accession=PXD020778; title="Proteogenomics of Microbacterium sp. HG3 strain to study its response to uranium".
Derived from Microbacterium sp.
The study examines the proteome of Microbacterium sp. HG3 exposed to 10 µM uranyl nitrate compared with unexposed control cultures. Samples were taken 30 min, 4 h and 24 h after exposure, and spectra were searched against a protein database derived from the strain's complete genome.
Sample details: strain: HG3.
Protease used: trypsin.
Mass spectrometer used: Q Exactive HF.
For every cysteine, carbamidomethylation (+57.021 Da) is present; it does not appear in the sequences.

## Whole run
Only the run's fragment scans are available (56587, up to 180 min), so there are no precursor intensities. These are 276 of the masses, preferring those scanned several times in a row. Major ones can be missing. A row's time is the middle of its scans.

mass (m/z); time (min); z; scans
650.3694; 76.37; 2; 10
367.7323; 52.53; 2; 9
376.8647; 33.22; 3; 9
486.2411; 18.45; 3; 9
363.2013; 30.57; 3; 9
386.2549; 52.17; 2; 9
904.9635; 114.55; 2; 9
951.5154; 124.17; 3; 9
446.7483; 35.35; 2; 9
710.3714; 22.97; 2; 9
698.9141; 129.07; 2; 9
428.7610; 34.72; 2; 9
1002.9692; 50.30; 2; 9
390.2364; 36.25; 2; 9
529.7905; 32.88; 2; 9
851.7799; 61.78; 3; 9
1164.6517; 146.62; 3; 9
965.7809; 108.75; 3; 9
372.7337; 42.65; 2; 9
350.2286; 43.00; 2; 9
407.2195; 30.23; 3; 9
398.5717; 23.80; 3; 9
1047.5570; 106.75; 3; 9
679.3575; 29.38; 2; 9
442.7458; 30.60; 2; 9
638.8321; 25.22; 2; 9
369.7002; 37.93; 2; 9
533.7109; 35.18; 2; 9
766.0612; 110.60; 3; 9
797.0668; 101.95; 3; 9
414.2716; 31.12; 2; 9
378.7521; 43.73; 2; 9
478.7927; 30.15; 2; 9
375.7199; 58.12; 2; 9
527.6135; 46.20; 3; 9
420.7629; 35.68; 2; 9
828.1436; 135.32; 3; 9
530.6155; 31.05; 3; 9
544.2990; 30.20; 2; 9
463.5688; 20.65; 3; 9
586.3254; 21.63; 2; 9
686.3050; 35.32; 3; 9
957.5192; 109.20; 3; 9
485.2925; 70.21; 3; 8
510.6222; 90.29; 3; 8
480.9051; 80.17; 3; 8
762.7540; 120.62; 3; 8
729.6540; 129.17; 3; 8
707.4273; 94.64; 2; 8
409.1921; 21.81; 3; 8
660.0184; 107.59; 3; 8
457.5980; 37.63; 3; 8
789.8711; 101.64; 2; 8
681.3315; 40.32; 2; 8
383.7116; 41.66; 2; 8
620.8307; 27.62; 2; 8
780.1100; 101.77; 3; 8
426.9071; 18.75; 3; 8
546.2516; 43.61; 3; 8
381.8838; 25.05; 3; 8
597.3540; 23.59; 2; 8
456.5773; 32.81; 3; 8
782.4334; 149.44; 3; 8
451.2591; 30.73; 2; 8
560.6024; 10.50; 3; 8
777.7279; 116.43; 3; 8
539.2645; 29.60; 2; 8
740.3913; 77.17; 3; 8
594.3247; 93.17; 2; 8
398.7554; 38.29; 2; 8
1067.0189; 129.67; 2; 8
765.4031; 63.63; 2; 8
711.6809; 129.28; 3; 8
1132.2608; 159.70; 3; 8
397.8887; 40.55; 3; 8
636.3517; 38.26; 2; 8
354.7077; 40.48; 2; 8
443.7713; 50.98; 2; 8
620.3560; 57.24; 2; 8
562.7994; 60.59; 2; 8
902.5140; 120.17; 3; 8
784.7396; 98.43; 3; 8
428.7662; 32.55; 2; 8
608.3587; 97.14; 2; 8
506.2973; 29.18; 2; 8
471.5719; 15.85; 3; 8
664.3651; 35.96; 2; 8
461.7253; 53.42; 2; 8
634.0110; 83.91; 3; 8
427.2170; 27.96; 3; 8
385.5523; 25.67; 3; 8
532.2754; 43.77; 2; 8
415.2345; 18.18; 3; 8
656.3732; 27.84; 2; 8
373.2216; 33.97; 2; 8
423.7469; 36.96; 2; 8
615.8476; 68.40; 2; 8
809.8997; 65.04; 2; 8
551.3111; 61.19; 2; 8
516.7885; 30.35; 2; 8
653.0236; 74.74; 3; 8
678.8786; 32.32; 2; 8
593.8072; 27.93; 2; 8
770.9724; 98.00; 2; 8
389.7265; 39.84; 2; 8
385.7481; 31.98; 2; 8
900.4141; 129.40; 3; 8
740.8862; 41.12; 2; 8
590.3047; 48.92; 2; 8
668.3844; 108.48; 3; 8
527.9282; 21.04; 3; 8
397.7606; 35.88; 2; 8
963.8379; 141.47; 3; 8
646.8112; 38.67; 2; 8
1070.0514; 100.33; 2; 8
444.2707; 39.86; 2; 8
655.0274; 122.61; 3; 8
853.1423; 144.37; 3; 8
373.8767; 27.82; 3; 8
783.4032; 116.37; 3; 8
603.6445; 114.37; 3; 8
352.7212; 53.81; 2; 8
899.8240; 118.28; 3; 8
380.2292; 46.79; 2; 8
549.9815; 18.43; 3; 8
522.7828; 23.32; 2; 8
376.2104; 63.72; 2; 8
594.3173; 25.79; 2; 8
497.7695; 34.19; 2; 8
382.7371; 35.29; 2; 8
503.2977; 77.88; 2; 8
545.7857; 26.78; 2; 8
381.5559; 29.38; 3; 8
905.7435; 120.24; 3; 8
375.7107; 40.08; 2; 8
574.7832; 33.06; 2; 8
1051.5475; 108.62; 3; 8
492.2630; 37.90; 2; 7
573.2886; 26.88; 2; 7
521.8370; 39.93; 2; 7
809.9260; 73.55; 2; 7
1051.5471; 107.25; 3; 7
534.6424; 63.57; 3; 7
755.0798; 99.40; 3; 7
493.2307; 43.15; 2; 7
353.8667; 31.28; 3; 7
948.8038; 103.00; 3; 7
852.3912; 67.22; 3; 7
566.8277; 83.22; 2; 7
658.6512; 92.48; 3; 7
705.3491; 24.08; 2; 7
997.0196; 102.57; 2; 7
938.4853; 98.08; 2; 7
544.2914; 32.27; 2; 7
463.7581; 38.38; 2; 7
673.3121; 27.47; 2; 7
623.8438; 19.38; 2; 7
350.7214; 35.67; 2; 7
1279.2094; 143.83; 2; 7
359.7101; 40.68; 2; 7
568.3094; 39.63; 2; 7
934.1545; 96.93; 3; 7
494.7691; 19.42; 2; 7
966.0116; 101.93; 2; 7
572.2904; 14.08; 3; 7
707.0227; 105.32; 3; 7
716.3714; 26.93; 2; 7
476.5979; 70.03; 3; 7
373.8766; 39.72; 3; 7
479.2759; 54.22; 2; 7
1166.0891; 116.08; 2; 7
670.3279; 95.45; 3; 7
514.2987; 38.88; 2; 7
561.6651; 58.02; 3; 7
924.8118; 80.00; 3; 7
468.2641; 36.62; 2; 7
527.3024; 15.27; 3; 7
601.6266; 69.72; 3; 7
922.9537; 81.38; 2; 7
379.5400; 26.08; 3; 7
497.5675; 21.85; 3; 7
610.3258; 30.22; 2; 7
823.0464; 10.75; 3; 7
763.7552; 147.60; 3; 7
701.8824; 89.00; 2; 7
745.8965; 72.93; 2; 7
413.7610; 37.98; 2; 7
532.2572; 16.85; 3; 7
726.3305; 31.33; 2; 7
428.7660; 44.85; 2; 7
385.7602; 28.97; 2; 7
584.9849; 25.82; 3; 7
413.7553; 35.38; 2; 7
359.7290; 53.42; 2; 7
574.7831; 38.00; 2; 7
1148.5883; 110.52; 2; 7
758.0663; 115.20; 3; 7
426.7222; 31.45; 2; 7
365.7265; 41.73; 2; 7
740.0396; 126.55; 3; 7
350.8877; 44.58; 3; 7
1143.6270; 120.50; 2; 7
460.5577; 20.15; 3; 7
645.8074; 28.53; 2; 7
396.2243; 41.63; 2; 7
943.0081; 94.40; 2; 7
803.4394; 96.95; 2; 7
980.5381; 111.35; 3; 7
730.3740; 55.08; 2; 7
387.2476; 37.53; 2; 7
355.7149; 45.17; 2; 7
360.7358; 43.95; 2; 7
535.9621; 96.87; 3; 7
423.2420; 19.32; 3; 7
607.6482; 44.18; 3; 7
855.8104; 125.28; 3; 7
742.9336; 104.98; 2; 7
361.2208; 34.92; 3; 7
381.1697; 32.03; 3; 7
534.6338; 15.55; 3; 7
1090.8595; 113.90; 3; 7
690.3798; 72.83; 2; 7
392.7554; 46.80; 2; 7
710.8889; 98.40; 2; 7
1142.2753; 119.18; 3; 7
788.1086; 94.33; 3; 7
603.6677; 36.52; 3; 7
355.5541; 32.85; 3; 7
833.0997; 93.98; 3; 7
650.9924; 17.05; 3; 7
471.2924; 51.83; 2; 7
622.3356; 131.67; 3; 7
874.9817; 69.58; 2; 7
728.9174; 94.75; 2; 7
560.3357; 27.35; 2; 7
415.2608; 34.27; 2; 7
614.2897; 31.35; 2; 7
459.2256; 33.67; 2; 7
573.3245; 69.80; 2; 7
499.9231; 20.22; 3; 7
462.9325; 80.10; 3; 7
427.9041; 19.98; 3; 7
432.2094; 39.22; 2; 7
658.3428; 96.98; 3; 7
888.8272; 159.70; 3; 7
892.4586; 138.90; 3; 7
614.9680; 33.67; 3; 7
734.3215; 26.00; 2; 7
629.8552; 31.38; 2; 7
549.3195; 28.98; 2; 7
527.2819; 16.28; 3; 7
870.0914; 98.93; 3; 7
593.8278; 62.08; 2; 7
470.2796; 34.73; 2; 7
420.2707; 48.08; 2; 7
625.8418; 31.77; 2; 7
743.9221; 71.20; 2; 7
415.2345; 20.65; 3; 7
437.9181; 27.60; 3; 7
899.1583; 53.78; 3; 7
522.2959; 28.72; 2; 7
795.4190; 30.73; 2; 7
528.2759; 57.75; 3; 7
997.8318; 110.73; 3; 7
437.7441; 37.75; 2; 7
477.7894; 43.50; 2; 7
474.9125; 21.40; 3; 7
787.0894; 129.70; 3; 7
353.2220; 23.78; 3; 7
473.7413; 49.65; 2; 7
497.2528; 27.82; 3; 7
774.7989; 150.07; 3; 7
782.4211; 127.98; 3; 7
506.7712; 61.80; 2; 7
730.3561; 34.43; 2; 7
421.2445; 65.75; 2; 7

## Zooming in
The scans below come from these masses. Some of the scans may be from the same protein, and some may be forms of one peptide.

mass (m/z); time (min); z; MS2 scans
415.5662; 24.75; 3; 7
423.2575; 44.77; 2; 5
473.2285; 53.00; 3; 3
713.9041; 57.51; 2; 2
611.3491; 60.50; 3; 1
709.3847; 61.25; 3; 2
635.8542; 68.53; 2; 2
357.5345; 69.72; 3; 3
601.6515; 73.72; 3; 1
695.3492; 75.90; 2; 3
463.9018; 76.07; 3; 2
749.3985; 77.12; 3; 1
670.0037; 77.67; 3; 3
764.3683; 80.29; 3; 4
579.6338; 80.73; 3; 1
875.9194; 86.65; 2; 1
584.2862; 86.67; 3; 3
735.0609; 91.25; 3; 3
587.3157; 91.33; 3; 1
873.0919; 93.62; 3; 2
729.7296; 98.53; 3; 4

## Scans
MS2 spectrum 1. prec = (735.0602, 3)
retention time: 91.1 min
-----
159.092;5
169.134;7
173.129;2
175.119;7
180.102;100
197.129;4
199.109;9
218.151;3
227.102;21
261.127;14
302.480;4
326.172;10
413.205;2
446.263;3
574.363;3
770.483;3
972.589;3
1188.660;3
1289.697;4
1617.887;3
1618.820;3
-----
Matched peaks: 159.09 imm. W; 197.13 b2-CH4SO; 218.15 y2; 261.13 b2; 446.26 y4; 574.36 y5; 972.59 y8; 1188.66 y10; 1289.70 y11; 1617.89 y14
Suggested sequence: IM(+15.99)PEVSLQTSEWVLKDLAK (very likely, 90%)

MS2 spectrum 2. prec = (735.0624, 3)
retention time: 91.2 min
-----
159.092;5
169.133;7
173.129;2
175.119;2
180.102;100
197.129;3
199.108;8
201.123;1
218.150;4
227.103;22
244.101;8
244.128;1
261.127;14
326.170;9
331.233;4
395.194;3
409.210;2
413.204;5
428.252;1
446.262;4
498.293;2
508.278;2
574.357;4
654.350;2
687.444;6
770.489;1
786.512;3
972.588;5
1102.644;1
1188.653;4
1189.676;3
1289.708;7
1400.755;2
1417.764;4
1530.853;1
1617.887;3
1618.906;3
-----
Same precursor as scan 1 and at about the same time. Shared peaks include scan 1's b2, y2, y4, y5, y8, y10, y11 and y14.
Matched peaks: 159.09 imm. W; 197.13 b2-CH4SO; 201.12 y2-NH3; 218.15 y2; 261.13 b2; 326.17 int. PEV; 331.23 y3; 413.20 int. PEVS; 428.25 y4-H2O; 446.26 y4; 574.36 y5; 654.35 int. PEVSLQ; 687.44 y6; 786.51 y7; 972.59 y8; 1188.65 y10; 1289.71 y11; 1400.76 y12-NH3; 1417.76 y12; 1530.85 y13; 1617.89 y14
Suggested sequence: IM(+15.99)PEVSLQTSEWVLKDLAK (near certain, 99%)

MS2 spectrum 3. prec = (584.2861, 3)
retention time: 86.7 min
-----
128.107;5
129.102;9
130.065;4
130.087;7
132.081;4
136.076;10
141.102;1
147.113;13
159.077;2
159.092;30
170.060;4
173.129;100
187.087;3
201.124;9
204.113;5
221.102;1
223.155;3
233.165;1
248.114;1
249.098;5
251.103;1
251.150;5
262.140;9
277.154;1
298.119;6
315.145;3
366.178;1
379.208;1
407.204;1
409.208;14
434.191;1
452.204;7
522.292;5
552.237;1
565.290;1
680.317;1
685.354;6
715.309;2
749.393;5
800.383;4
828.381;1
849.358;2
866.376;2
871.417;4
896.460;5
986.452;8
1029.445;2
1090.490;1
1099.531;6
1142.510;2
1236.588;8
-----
Matched peaks: 129.10 y1-H2O; 130.09 y1-NH3; 136.08 imm. Y; 147.11 y1; 159.09 imm. W; 173.13 a2; 201.12 b2; 223.16 int. HL-CO; 251.15 int. HL; 262.14 y2; 277.15 int. YI; 315.15 int. WQ; 366.18 int. HLD; 379.21 int. QHL; 409.21 y3; 452.20 int. WQH; 522.29 y4; 565.29 int. LWQH; 685.35 y5; 800.38 y6; 871.42 y7; 986.45 y8; 1099.53 y9; 1236.59 y10
Suggested sequence: SLWQHLDADYIFDK (near certain, 99%)

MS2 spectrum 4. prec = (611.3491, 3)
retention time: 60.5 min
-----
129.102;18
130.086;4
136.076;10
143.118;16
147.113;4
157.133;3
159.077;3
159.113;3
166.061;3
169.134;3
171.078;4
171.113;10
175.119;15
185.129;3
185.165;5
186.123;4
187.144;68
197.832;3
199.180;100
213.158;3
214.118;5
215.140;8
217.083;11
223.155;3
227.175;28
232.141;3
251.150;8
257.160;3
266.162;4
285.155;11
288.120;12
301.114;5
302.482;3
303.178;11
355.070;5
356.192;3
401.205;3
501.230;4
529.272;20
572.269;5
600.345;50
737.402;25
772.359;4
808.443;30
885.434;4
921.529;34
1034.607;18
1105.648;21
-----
Matched peaks: 143.12 int. VA-CO; 157.13 int. AI-CO; 171.11 int. VA; 175.12 y1; 185.13 int. AI; 187.14 int. IT-CO; 199.18 a2; 214.12 int. GGV; 215.14 int. IT; 217.08 int. TD; 227.18 b2; 232.14 y2; 285.16 int. AGGV; 288.12 int. TDA; 301.11 int. DAGG; 303.18 y3; 401.21 int. ITDA; 600.35 y6; 737.40 y7; 808.44 y8; 921.53 y9; 1034.61 y10; 1105.65 y11
Suggested sequence: LITDAGGVAIIAHPVTAGR (near certain, 99%)

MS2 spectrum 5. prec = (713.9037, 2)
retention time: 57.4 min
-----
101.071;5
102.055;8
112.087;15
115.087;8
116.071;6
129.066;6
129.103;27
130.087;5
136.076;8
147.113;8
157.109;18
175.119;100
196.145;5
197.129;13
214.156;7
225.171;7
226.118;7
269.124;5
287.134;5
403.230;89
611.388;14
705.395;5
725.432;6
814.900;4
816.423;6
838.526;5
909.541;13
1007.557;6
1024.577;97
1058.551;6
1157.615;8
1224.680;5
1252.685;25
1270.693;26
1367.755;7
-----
Matched peaks: 102.06 imm. E; 112.09 imm. R-NH3; 157.11 y1-H2O; 175.12 y1; 287.13 y2-NH3; 403.23 y3; 611.39 b5; 705.40 precursor-NH3++; 725.43 b6; 816.42 y7; 909.54 b8; 1007.56 b9-NH3; 1024.58 b9; 1058.55 y9; 1157.62 y10; 1252.69 b11; 1270.69 y11
Suggested sequence: RLVLENLADVER (near certain, 99%)

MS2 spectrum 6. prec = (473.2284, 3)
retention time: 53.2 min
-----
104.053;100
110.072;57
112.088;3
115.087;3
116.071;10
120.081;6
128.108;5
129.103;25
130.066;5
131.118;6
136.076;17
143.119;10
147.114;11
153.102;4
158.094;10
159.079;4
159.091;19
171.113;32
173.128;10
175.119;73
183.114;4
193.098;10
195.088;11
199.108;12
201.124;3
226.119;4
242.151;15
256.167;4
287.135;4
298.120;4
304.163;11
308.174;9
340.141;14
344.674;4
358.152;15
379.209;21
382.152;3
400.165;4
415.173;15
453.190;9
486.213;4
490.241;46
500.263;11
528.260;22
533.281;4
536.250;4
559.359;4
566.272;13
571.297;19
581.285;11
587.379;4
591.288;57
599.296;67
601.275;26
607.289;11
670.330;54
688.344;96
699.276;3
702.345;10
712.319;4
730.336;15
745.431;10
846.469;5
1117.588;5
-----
Matched peaks: 104.05 imm. M; 110.07 imm. H; 112.09 imm. R-NH3; 136.08 imm. Y; 143.12 int. GL-CO; 158.09 y1-NH3; 159.09 imm. W; 171.11 int. GL; 175.12 y1; 193.10 a2; 195.09 int. HG; 199.11 int. PT; 242.15 int. GLA; 287.14 y2-NH3; 304.16 y2; 308.17 int. HGL; 340.14 b3-H2O; 344.67 y5++; 358.15 b3; 379.21 int. HGLA; 415.17 b4; 490.24 y3; 500.26 a5; 528.26 b5; 571.30 a6; 581.29 b6-H2O; 591.29 y4; 599.30 b6; 670.33 y5-H2O; 688.34 y5; 702.35 a7; 712.32 b7-H2O; 730.34 b7
Suggested sequence: GYHGLAMPTWER (near certain, 99%)
Likely also present: HFDPDSLAETMR, 3+, precursor 473.55. Ions: 400.17 b3; 536.25 y4; 607.29 y5; 699.28 b6

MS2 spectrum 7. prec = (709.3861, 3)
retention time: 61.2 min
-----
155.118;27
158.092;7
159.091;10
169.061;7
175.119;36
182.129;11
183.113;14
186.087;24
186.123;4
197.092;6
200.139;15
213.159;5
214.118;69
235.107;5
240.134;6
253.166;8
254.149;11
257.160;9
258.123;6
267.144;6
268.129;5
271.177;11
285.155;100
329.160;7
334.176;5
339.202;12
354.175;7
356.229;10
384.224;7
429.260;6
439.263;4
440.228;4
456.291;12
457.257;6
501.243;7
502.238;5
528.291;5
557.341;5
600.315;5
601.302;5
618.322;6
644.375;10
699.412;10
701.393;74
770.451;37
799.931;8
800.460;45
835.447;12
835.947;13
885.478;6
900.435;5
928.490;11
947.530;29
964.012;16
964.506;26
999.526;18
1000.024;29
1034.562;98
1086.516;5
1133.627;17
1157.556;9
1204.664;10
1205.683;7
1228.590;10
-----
Matched peaks: 158.09 y1-NH3; 159.09 imm. W; 175.12 y1; 182.13 b2-H2O; 183.11 b2-NH3; 200.14 b2; 253.17 b3-H2O; 254.15 b3-NH3; 257.16 y2-NH3; 271.18 b3; 329.16 int. AAW; 429.26 a4; 440.23 b4-NH3; 457.26 b4; 528.29 b5; 699.41 y6; 770.45 y7; 799.93 y14++; 835.45 y15++; 835.95 y15++ M+1; 885.48 y8; 928.49 y16++; 964.01 y17++; 964.51 y17++ M+1; 999.53 y18++; 1000.02 y18++ M+1
Suggested sequence: KAAWASLIERDDAPNTIVR (near certain, 99%)

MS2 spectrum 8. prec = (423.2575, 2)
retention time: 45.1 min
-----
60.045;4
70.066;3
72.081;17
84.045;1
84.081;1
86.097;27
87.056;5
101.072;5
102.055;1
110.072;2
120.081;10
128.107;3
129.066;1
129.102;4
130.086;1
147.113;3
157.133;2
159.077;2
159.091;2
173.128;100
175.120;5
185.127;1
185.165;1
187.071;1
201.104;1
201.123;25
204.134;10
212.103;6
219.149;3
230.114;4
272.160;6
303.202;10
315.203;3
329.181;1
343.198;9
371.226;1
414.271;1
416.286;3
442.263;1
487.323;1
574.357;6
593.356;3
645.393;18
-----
Matched peaks: 60.05 a1; 72.08 imm. V; 84.08 imm. K-NH3; 86.10 imm. L/I; 129.10 y1-H2O; 130.09 y1-NH3; 147.11 y1; 157.13 int. LA-CO; 159.08 int. AS; 173.13 a2; 185.13 int. LA; 201.12 b2; 204.13 y2; 212.10 int. ASA-H2O; 230.11 int. ASA; 272.16 b3; 303.20 y3; 343.20 int. LASA; 371.23 y8-NH3++; 416.29 y4; 487.32 y5; 574.36 y6; 645.39 y7
Suggested sequence: SLASALVGK (near certain, 99%)

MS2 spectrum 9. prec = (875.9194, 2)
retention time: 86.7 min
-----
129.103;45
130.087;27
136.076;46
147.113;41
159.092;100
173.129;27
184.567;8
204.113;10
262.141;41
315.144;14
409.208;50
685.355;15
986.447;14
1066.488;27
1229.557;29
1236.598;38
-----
Same neutral mass as scan 3, at another charge and at about the same time. Recurring here: that scan's y1, y2, y3, y5, y8 and y10.
Matched peaks: 129.10 y1-H2O; 130.09 y1-NH3; 136.08 imm. Y; 147.11 y1; 159.09 imm. W; 173.13 a2; 262.14 y2; 315.14 int. WQ; 409.21 y3; 685.36 y5; 986.45 y8; 1066.49 b9; 1229.56 b10; 1236.60 y10
Suggested sequence: SLWQHLDADYIFDK (very likely, 90%)

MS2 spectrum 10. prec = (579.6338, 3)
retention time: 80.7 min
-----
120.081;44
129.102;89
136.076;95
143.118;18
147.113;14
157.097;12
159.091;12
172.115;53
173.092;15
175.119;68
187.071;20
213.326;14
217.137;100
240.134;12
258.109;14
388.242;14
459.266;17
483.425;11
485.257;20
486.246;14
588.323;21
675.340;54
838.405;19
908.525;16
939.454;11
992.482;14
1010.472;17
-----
Matched peaks: 129.10 a2; 136.08 imm. Y; 157.10 b2; 173.09 int. TA; 175.12 y1; 187.07 int. AD; 240.13 b3-H2O; 258.11 int. AAD; 459.27 y4; 675.34 y6; 838.41 y7; 939.45 y8; 992.48 y9-H2O
Suggested sequence: GVTAADVIATYSEGNLR (very likely, 90%)

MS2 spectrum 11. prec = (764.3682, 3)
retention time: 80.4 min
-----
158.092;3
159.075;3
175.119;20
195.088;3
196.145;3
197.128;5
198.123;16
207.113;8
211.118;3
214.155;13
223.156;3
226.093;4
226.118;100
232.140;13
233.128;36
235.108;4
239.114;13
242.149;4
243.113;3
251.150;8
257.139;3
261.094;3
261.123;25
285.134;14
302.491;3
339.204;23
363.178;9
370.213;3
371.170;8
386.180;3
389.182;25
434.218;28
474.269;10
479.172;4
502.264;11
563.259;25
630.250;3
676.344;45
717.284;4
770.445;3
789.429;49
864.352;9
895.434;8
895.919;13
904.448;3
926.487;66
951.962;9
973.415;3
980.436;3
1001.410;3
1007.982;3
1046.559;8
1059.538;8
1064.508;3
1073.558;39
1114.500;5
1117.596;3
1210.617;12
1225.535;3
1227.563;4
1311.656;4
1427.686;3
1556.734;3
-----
Matched peaks: 158.09 y1-NH3; 175.12 y1; 198.12 int. PQ-CO; 207.11 int. SF-CO; 211.12 int. TH-CO; 214.16 int. QI-CO; 223.16 int. HL-CO; 226.12 int. PQ; 232.14 y2; 233.13 a2; 235.11 int. SF; 239.11 int. TH; 242.15 int. QI; 243.11 b2-H2O; 251.15 int. HL; 257.14 int. HF-CO; 261.12 b2; 285.13 int. HF; 339.20 int. PQI; 363.18 y3; 371.17 b3-H2O; 386.18 int. THF; 389.18 b3; 434.22 y4; 474.27 a4; 502.26 b4; 563.26 y5; 676.34 y6; 789.43 y7; 926.49 y8; 951.96 y16++; 980.44 b8; 1064.51 y18++; 1073.56 y9; 1210.62 y10; 1311.66 y11
Suggested sequence: YPQISFEDTHFHLIEAMGR (near certain, 99%)

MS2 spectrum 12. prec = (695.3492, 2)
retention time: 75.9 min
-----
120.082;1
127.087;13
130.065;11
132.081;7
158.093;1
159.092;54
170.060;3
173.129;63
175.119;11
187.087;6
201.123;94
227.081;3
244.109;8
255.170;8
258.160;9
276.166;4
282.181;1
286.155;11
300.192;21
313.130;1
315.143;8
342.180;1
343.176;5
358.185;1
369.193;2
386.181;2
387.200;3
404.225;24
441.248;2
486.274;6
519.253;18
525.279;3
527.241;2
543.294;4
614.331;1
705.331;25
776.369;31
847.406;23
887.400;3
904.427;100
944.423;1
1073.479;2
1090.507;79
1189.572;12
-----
Matched peaks: 158.09 y1-NH3; 159.09 imm. W; 173.13 a2; 175.12 y1; 201.12 b2; 244.11 int. WG; 258.16 int. VW-CO; 276.17 y2; 282.18 b3-H2O; 286.16 int. VW; 300.19 b3; 315.14 int. WGA; 343.18 int. VWG; 386.18 int. WGAA; 387.20 y3-NH3; 404.23 y3; 486.27 b4; 519.25 y4; 525.28 b5-H2O; 543.29 b5; 614.33 b6; 705.33 y5; 776.37 y6; 847.41 y7; 887.40 y8-NH3; 904.43 y8; 1073.48 y9-NH3; 1090.51 y9; 1189.57 y10
Suggested sequence: SLVWGAAWDQTR (near certain, 99%)

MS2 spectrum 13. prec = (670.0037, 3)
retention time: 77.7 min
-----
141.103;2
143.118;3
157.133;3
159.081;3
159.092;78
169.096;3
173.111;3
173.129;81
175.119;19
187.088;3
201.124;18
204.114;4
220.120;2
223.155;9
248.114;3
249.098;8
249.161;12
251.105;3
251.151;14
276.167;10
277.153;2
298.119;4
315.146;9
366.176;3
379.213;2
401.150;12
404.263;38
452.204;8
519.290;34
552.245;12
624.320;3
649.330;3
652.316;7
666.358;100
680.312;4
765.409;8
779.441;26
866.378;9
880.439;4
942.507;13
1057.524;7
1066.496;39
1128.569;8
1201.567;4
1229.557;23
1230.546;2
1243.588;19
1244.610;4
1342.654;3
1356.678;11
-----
Compared with scan 3, the neutral mass is about 257.15 Da heavier. The peaks in common include that scan's b2. Moved by the same mass: scan 3's y1 to 404.26 (y3 here), y2 to 519.29 (y4 here), y3 to 666.36 (y5 here), y4 to 779.44 (y6 here), y5 to 942.51 (y7 here).
Matched peaks: 159.09 imm. W; 173.13 a2; 175.12 y1; 201.12 b2; 223.16 int. HL-CO; 249.16 int. YI-CO; 251.15 int. HL; 276.17 y2; 277.15 int. YI; 315.15 int. WQ; 366.18 int. HLD; 404.26 y3; 452.20 int. WQH; 519.29 y4; 649.33 y5-NH3; 652.32 b5; 666.36 y5; 765.41 b6; 779.44 y6; 880.44 b7; 942.51 y7; 1057.52 y8; 1066.50 b9; 1128.57 y9; 1201.57 a10; 1229.56 b10; 1243.59 y10; 1342.65 b11; 1356.68 y11
Suggested sequence: SLWQHLDADYIFDKTR (near certain, 99%)

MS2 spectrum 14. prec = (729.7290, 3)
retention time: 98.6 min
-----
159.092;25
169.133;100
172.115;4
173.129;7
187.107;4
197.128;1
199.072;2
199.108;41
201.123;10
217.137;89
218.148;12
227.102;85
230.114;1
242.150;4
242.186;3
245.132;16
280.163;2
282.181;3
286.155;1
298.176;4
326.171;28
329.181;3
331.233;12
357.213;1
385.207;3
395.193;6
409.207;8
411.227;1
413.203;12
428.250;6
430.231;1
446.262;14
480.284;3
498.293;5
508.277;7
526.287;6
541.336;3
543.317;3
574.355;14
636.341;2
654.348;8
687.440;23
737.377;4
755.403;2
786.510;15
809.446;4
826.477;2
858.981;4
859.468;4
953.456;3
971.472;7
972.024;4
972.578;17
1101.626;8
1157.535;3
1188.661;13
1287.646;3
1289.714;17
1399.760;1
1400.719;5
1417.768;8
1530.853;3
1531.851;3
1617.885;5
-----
Compared with scan 1, this peptide measures about 15.99 Da lighter. Shared peaks include that scan's y2, y4, y5, y8, y10, y11 and y14. Moved by the same mass: that scan's b2 to 245.13.
Matched peaks: 159.09 imm. W; 187.11 int. VS; 199.11 int. PE-CO; 201.12 y2-NH3; 217.14 a2; 218.15 y2; 227.10 int. PE; 230.11 int. QT; 242.15 int. LQ; 242.19 int. LK; 245.13 b2; 286.16 int. WV; 326.17 int. PEV; 329.18 int. SLQ; 331.23 y3; 357.21 int. LKD; 413.20 int. PEVS; 428.25 y4-H2O; 430.23 int. SLQT; 446.26 y4; 526.29 int. PEVSL; 574.36 y5; 654.35 int. PEVSLQ; 687.44 y6; 786.51 y7; 809.45 y14++; 858.98 y15++; 972.02 y17++; 972.58 y8; 1101.63 y9; 1188.66 y10; 1289.71 y11; 1399.76 y12-H2O; 1417.77 y12; 1530.85 y13; 1531.85 y13 M+1; 1617.89 y14
Suggested sequence: IMPEVSLQTSEWVLKDLAK (near certain, 99%)

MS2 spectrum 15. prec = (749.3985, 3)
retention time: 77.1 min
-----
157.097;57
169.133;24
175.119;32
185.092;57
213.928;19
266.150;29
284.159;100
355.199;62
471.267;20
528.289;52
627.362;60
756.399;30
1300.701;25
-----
Matched peaks: 157.10 a2; 175.12 y1; 185.09 b2; 266.15 b3-H2O; 284.16 b3; 355.20 b4; 471.27 y5; 528.29 y6; 627.36 y7; 756.40 y8; 1300.70 y13
Suggested sequence: SPVAPLPM(+15.99)HGFNLLEVGPAGAR (very likely, 90%)

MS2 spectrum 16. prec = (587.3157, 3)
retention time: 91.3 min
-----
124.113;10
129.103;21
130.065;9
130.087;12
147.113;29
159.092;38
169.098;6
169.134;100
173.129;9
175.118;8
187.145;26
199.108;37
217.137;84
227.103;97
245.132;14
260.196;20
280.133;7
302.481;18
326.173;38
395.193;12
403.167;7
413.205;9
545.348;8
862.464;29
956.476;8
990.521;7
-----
Relative to scan 14, the neutral mass is about 427.24 Da lighter. Recurring here: that scan's b2. Shifted by that mass: scan 14's y5 to 147.11 (y1 here), y6 to 260.20 (y2 here), y8 to 545.35 (y4 here), y11 to 862.46 (y7 here), y12 to 990.52 (y8 here).
Matched peaks: 129.10 y1-H2O; 130.09 y1-NH3; 147.11 y1; 159.09 imm. W; 217.14 a2; 245.13 b2; 260.20 y2; 326.17 int. PEV; 413.21 int. PEVS; 545.35 y4; 862.46 y7; 990.52 y8
Suggested sequence: IMPEVSLQTSEWVLK (very likely, 90%)

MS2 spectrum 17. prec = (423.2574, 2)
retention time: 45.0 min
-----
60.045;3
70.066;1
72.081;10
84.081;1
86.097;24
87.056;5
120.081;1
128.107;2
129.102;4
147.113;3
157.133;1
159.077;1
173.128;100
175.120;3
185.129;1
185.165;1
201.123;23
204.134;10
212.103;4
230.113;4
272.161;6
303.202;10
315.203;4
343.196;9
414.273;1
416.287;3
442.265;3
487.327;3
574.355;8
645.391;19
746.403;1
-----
The same precursor as scan 8 and at about the same time. The peaks in common include scan 8's b3, y1, y2, y3, y4, y5, y6 and y7.
Matched peaks: 60.05 a1; 72.08 imm. V; 84.08 imm. K-NH3; 86.10 imm. L/I; 129.10 y1-H2O; 147.11 y1; 157.13 int. LA-CO; 159.08 int. AS; 173.13 a2; 185.13 int. LA; 201.12 b2; 204.13 y2; 212.10 int. ASA-H2O; 230.11 int. ASA; 272.16 b3; 303.20 y3; 343.20 int. LASA; 416.29 y4; 487.33 y5; 574.36 y6; 645.39 y7
Suggested sequence: SLASALVGK (near certain, 99%)

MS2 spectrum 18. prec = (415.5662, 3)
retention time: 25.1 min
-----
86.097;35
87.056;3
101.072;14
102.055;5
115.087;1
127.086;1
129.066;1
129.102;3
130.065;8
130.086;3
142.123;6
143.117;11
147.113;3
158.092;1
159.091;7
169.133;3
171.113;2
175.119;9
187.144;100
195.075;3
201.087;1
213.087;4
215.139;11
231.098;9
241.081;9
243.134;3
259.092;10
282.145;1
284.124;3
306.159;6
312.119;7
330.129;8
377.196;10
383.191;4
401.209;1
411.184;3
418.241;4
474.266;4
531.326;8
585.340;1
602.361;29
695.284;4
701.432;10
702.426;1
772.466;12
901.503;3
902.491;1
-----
Matched peaks: 86.10 imm. L/I; 102.06 imm. E; 129.10 y1-H2O; 130.09 y1-NH3; 143.12 int. AV-CO; 147.11 y1; 171.11 int. AV; 187.14 a2; 201.09 int. EA; 215.14 b2; 231.10 int. EE-CO; 241.08 int. EE-H2O; 243.13 int. IE; 259.09 int. EE; 312.12 int. EEA-H2O; 330.13 int. EEA; 418.24 y3; 531.33 y4; 585.34 y5-NH3; 602.36 y5; 701.43 y6; 772.47 y7; 901.50 y8
Suggested sequence: TIEEAVAIRDK (near certain, 99%)

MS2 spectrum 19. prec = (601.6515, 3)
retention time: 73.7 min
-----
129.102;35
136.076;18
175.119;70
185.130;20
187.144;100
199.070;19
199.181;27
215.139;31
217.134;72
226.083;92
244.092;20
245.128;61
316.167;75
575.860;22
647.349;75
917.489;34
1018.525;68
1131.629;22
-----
Matched peaks: 175.12 y1; 185.13 int. AL; 187.14 int. LT-CO; 215.14 int. LT; 217.13 int. PF-CO; 226.08 b2-H2O; 244.09 b2; 245.13 int. PF; 316.17 int. PFA; 647.35 y6; 917.49 y10; 1018.53 y11; 1131.63 y12
Suggested sequence: ENPFALLTGGGVSAGEKR (very likely, 90%)

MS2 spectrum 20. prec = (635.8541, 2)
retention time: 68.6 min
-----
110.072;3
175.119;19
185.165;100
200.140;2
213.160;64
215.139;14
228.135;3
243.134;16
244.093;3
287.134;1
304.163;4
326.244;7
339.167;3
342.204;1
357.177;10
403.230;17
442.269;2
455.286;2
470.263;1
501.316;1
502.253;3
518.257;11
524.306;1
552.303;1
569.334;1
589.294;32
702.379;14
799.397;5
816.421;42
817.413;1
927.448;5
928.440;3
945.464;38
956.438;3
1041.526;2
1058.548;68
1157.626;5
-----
Against scan 5, this peptide measures about 156.10 Da lighter. The peaks in common include that scan's y1, y3, y7, y9 and y10. Moved by the same mass: that scan's b5 to 455.29 (b4 here), b6 to 569.33 (b5 here).
Matched peaks: 175.12 y1; 185.17 a2; 200.14 int. NL-CO; 213.16 b2; 215.14 int. LE-CO; 228.14 int. NL; 243.13 int. LE; 244.09 int. EN; 287.13 y2-NH3; 304.16 y2; 326.24 b3; 339.17 int. LEN-H2O; 342.20 int. VLE; 357.18 int. LEN; 403.23 y3; 455.29 b4; 470.26 int. LENL; 518.26 y4; 552.30 b5-NH3; 569.33 b5; 589.29 y5; 702.38 y6; 799.40 y7-NH3; 816.42 y7; 927.45 y8-H2O; 928.44 y8-NH3; 945.46 y8; 1041.53 y9-NH3; 1058.55 y9; 1157.63 y10
Suggested sequence: LVLENLADVER (near certain, 99%)

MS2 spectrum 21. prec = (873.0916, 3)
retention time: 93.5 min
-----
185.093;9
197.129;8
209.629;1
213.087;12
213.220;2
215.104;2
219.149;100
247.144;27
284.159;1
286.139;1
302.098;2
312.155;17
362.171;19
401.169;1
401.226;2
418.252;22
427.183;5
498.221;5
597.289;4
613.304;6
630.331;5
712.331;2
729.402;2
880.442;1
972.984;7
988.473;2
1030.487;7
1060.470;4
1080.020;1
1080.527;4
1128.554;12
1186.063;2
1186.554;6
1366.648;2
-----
Matched peaks: 185.09 int. DP-CO; 197.13 int. PV; 209.63 y3++; 213.09 int. DP; 215.10 int. VD; 219.15 a2; 247.14 b2; 286.14 int. GEV; 302.10 int. DGE; 312.16 int. VDP; 362.17 b3; 401.17 int. VDGE; 401.23 y3-NH3; 418.25 y3; 427.18 int. DPVD; 498.22 int. PVDGE; 597.29 int. PVDGEV; 613.30 y5-NH3; 630.33 y5; 712.33 b7-H2O; 729.40 y6; 972.98 y16++; 1030.49 y17++; 1080.02 y18++; 1128.55 y19++; 1186.06 y20++; 1366.65 y11-NH3
Suggested sequence: FVDPVDGEVYLYSQFEVPDSRR (very likely, 90%)

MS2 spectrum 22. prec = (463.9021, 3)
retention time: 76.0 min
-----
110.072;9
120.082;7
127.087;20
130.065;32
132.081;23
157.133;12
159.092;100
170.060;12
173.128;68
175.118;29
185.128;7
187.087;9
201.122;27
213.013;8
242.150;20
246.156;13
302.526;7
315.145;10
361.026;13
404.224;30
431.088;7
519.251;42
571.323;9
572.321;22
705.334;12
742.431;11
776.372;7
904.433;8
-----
The same neutral mass as scan 12, in a different charge state and at about the same time. Recurring here: scan 12's b2, y1, y3, y4, y5, y6 and y8.
Matched peaks: 159.09 imm. W; 173.13 a2; 175.12 y1; 201.12 b2; 315.15 int. WGA; 404.22 y3; 519.25 y4; 705.33 y5; 776.37 y6; 904.43 y8
Suggested sequence: SLVWGAAWDQTR (near certain, 99%)

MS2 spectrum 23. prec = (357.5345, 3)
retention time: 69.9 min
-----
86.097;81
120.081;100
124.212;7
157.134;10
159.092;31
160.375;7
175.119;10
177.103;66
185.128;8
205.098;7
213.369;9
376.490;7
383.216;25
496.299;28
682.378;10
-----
Matched peaks: 86.10 imm. L/I; 120.08 imm. F; 157.13 int. IA-CO; 159.09 imm. W; 175.12 y1; 177.10 a2; 185.13 int. IA; 205.10 b2; 383.22 y3; 496.30 y4; 682.38 y5
Suggested sequence: GFIAWLAHR (near certain, 99%)

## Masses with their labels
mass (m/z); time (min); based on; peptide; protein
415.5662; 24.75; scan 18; TIEEAVAIRDK; FAD-dependent oxidoreductase (A0AAJ5VEQ5)
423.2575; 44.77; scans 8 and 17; SLASALVGK; FAD-dependent oxidoreductase (A0AAJ5VEQ5)
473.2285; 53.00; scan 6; GYHGLAMPTWER; FAD-dependent oxidoreductase (A0AAJ5VEQ5)
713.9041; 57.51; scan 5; RLVLENLADVER; Aminopeptidase N (A0A4Y4B5H3)
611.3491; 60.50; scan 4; LITDAGGVAIIAHPVTAGR; -
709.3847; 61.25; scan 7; KAAWASLIERDDAPNTIVR; Aminopeptidase N (A0A4Y4B5H3)
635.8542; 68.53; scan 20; LVLENLADVER; Aminopeptidase N (A0A4Y4B5H3)
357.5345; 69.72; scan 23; GFIAWLAHR; a variant or close relative of FAD-dependent oxidoreductase (A0AAJ5VEQ5)
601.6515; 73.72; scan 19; ENPFALLTGGGVSAGEKR; -
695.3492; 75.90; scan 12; SLVWGAAWDQTR; Aminopeptidase N (A0A4Y4B5H3)
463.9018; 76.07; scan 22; SLVWGAAWDQTR; Aminopeptidase N (A0A4Y4B5H3)
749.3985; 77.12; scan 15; SPVAPLPM(+15.99)HGFNLLEVGPAGAR; -
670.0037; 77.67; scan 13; SLWQHLDADYIFDKTR; Aminopeptidase N (A0A4Y4B5H3)
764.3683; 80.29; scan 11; YPQISFEDTHFHLIEAMGR; FAD-dependent oxidoreductase (A0AAJ5VEQ5)
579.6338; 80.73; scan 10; GVTAADVIATYSEGNLR; rsmH
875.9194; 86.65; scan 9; SLWQHLDADYIFDK; Aminopeptidase N (A0A4Y4B5H3)
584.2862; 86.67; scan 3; SLWQHLDADYIFDK; Aminopeptidase N (A0A4Y4B5H3)
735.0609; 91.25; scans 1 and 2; IM(+15.99)PEVSLQTSEWVLKDLAK; FAD-dependent oxidoreductase (A0AAJ5VEQ5)
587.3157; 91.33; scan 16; IMPEVSLQTSEWVLK; FAD-dependent oxidoreductase (A0AAJ5VEQ5)
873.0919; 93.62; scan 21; FVDPVDGEVYLYSQFEVPDSRR; Aminopeptidase N (A0A4Y4B5H3)
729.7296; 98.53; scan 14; IMPEVSLQTSEWVLKDLAK; FAD-dependent oxidoreductase (A0AAJ5VEQ5)

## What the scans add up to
- Scans 1, 2, 6, 8, 11, 14, 16, 17, 18 and 23: 7 peptides of FAD-dependent oxidoreductase (PWF71_11420, A0AAJ5VEQ5, Microbacterium maritypicum) or of its close relatives.
- Scans 3, 5, 7, 9, 12, 13, 20, 21 and 22: 7 peptides of Aminopeptidase N (MLI01_08370, A0A4Y4B5H3, Microbacterium maritypicum). These scans cover residues 111-132, 222-237, 565-576, 735-753 and 828-839 of its 850 residues.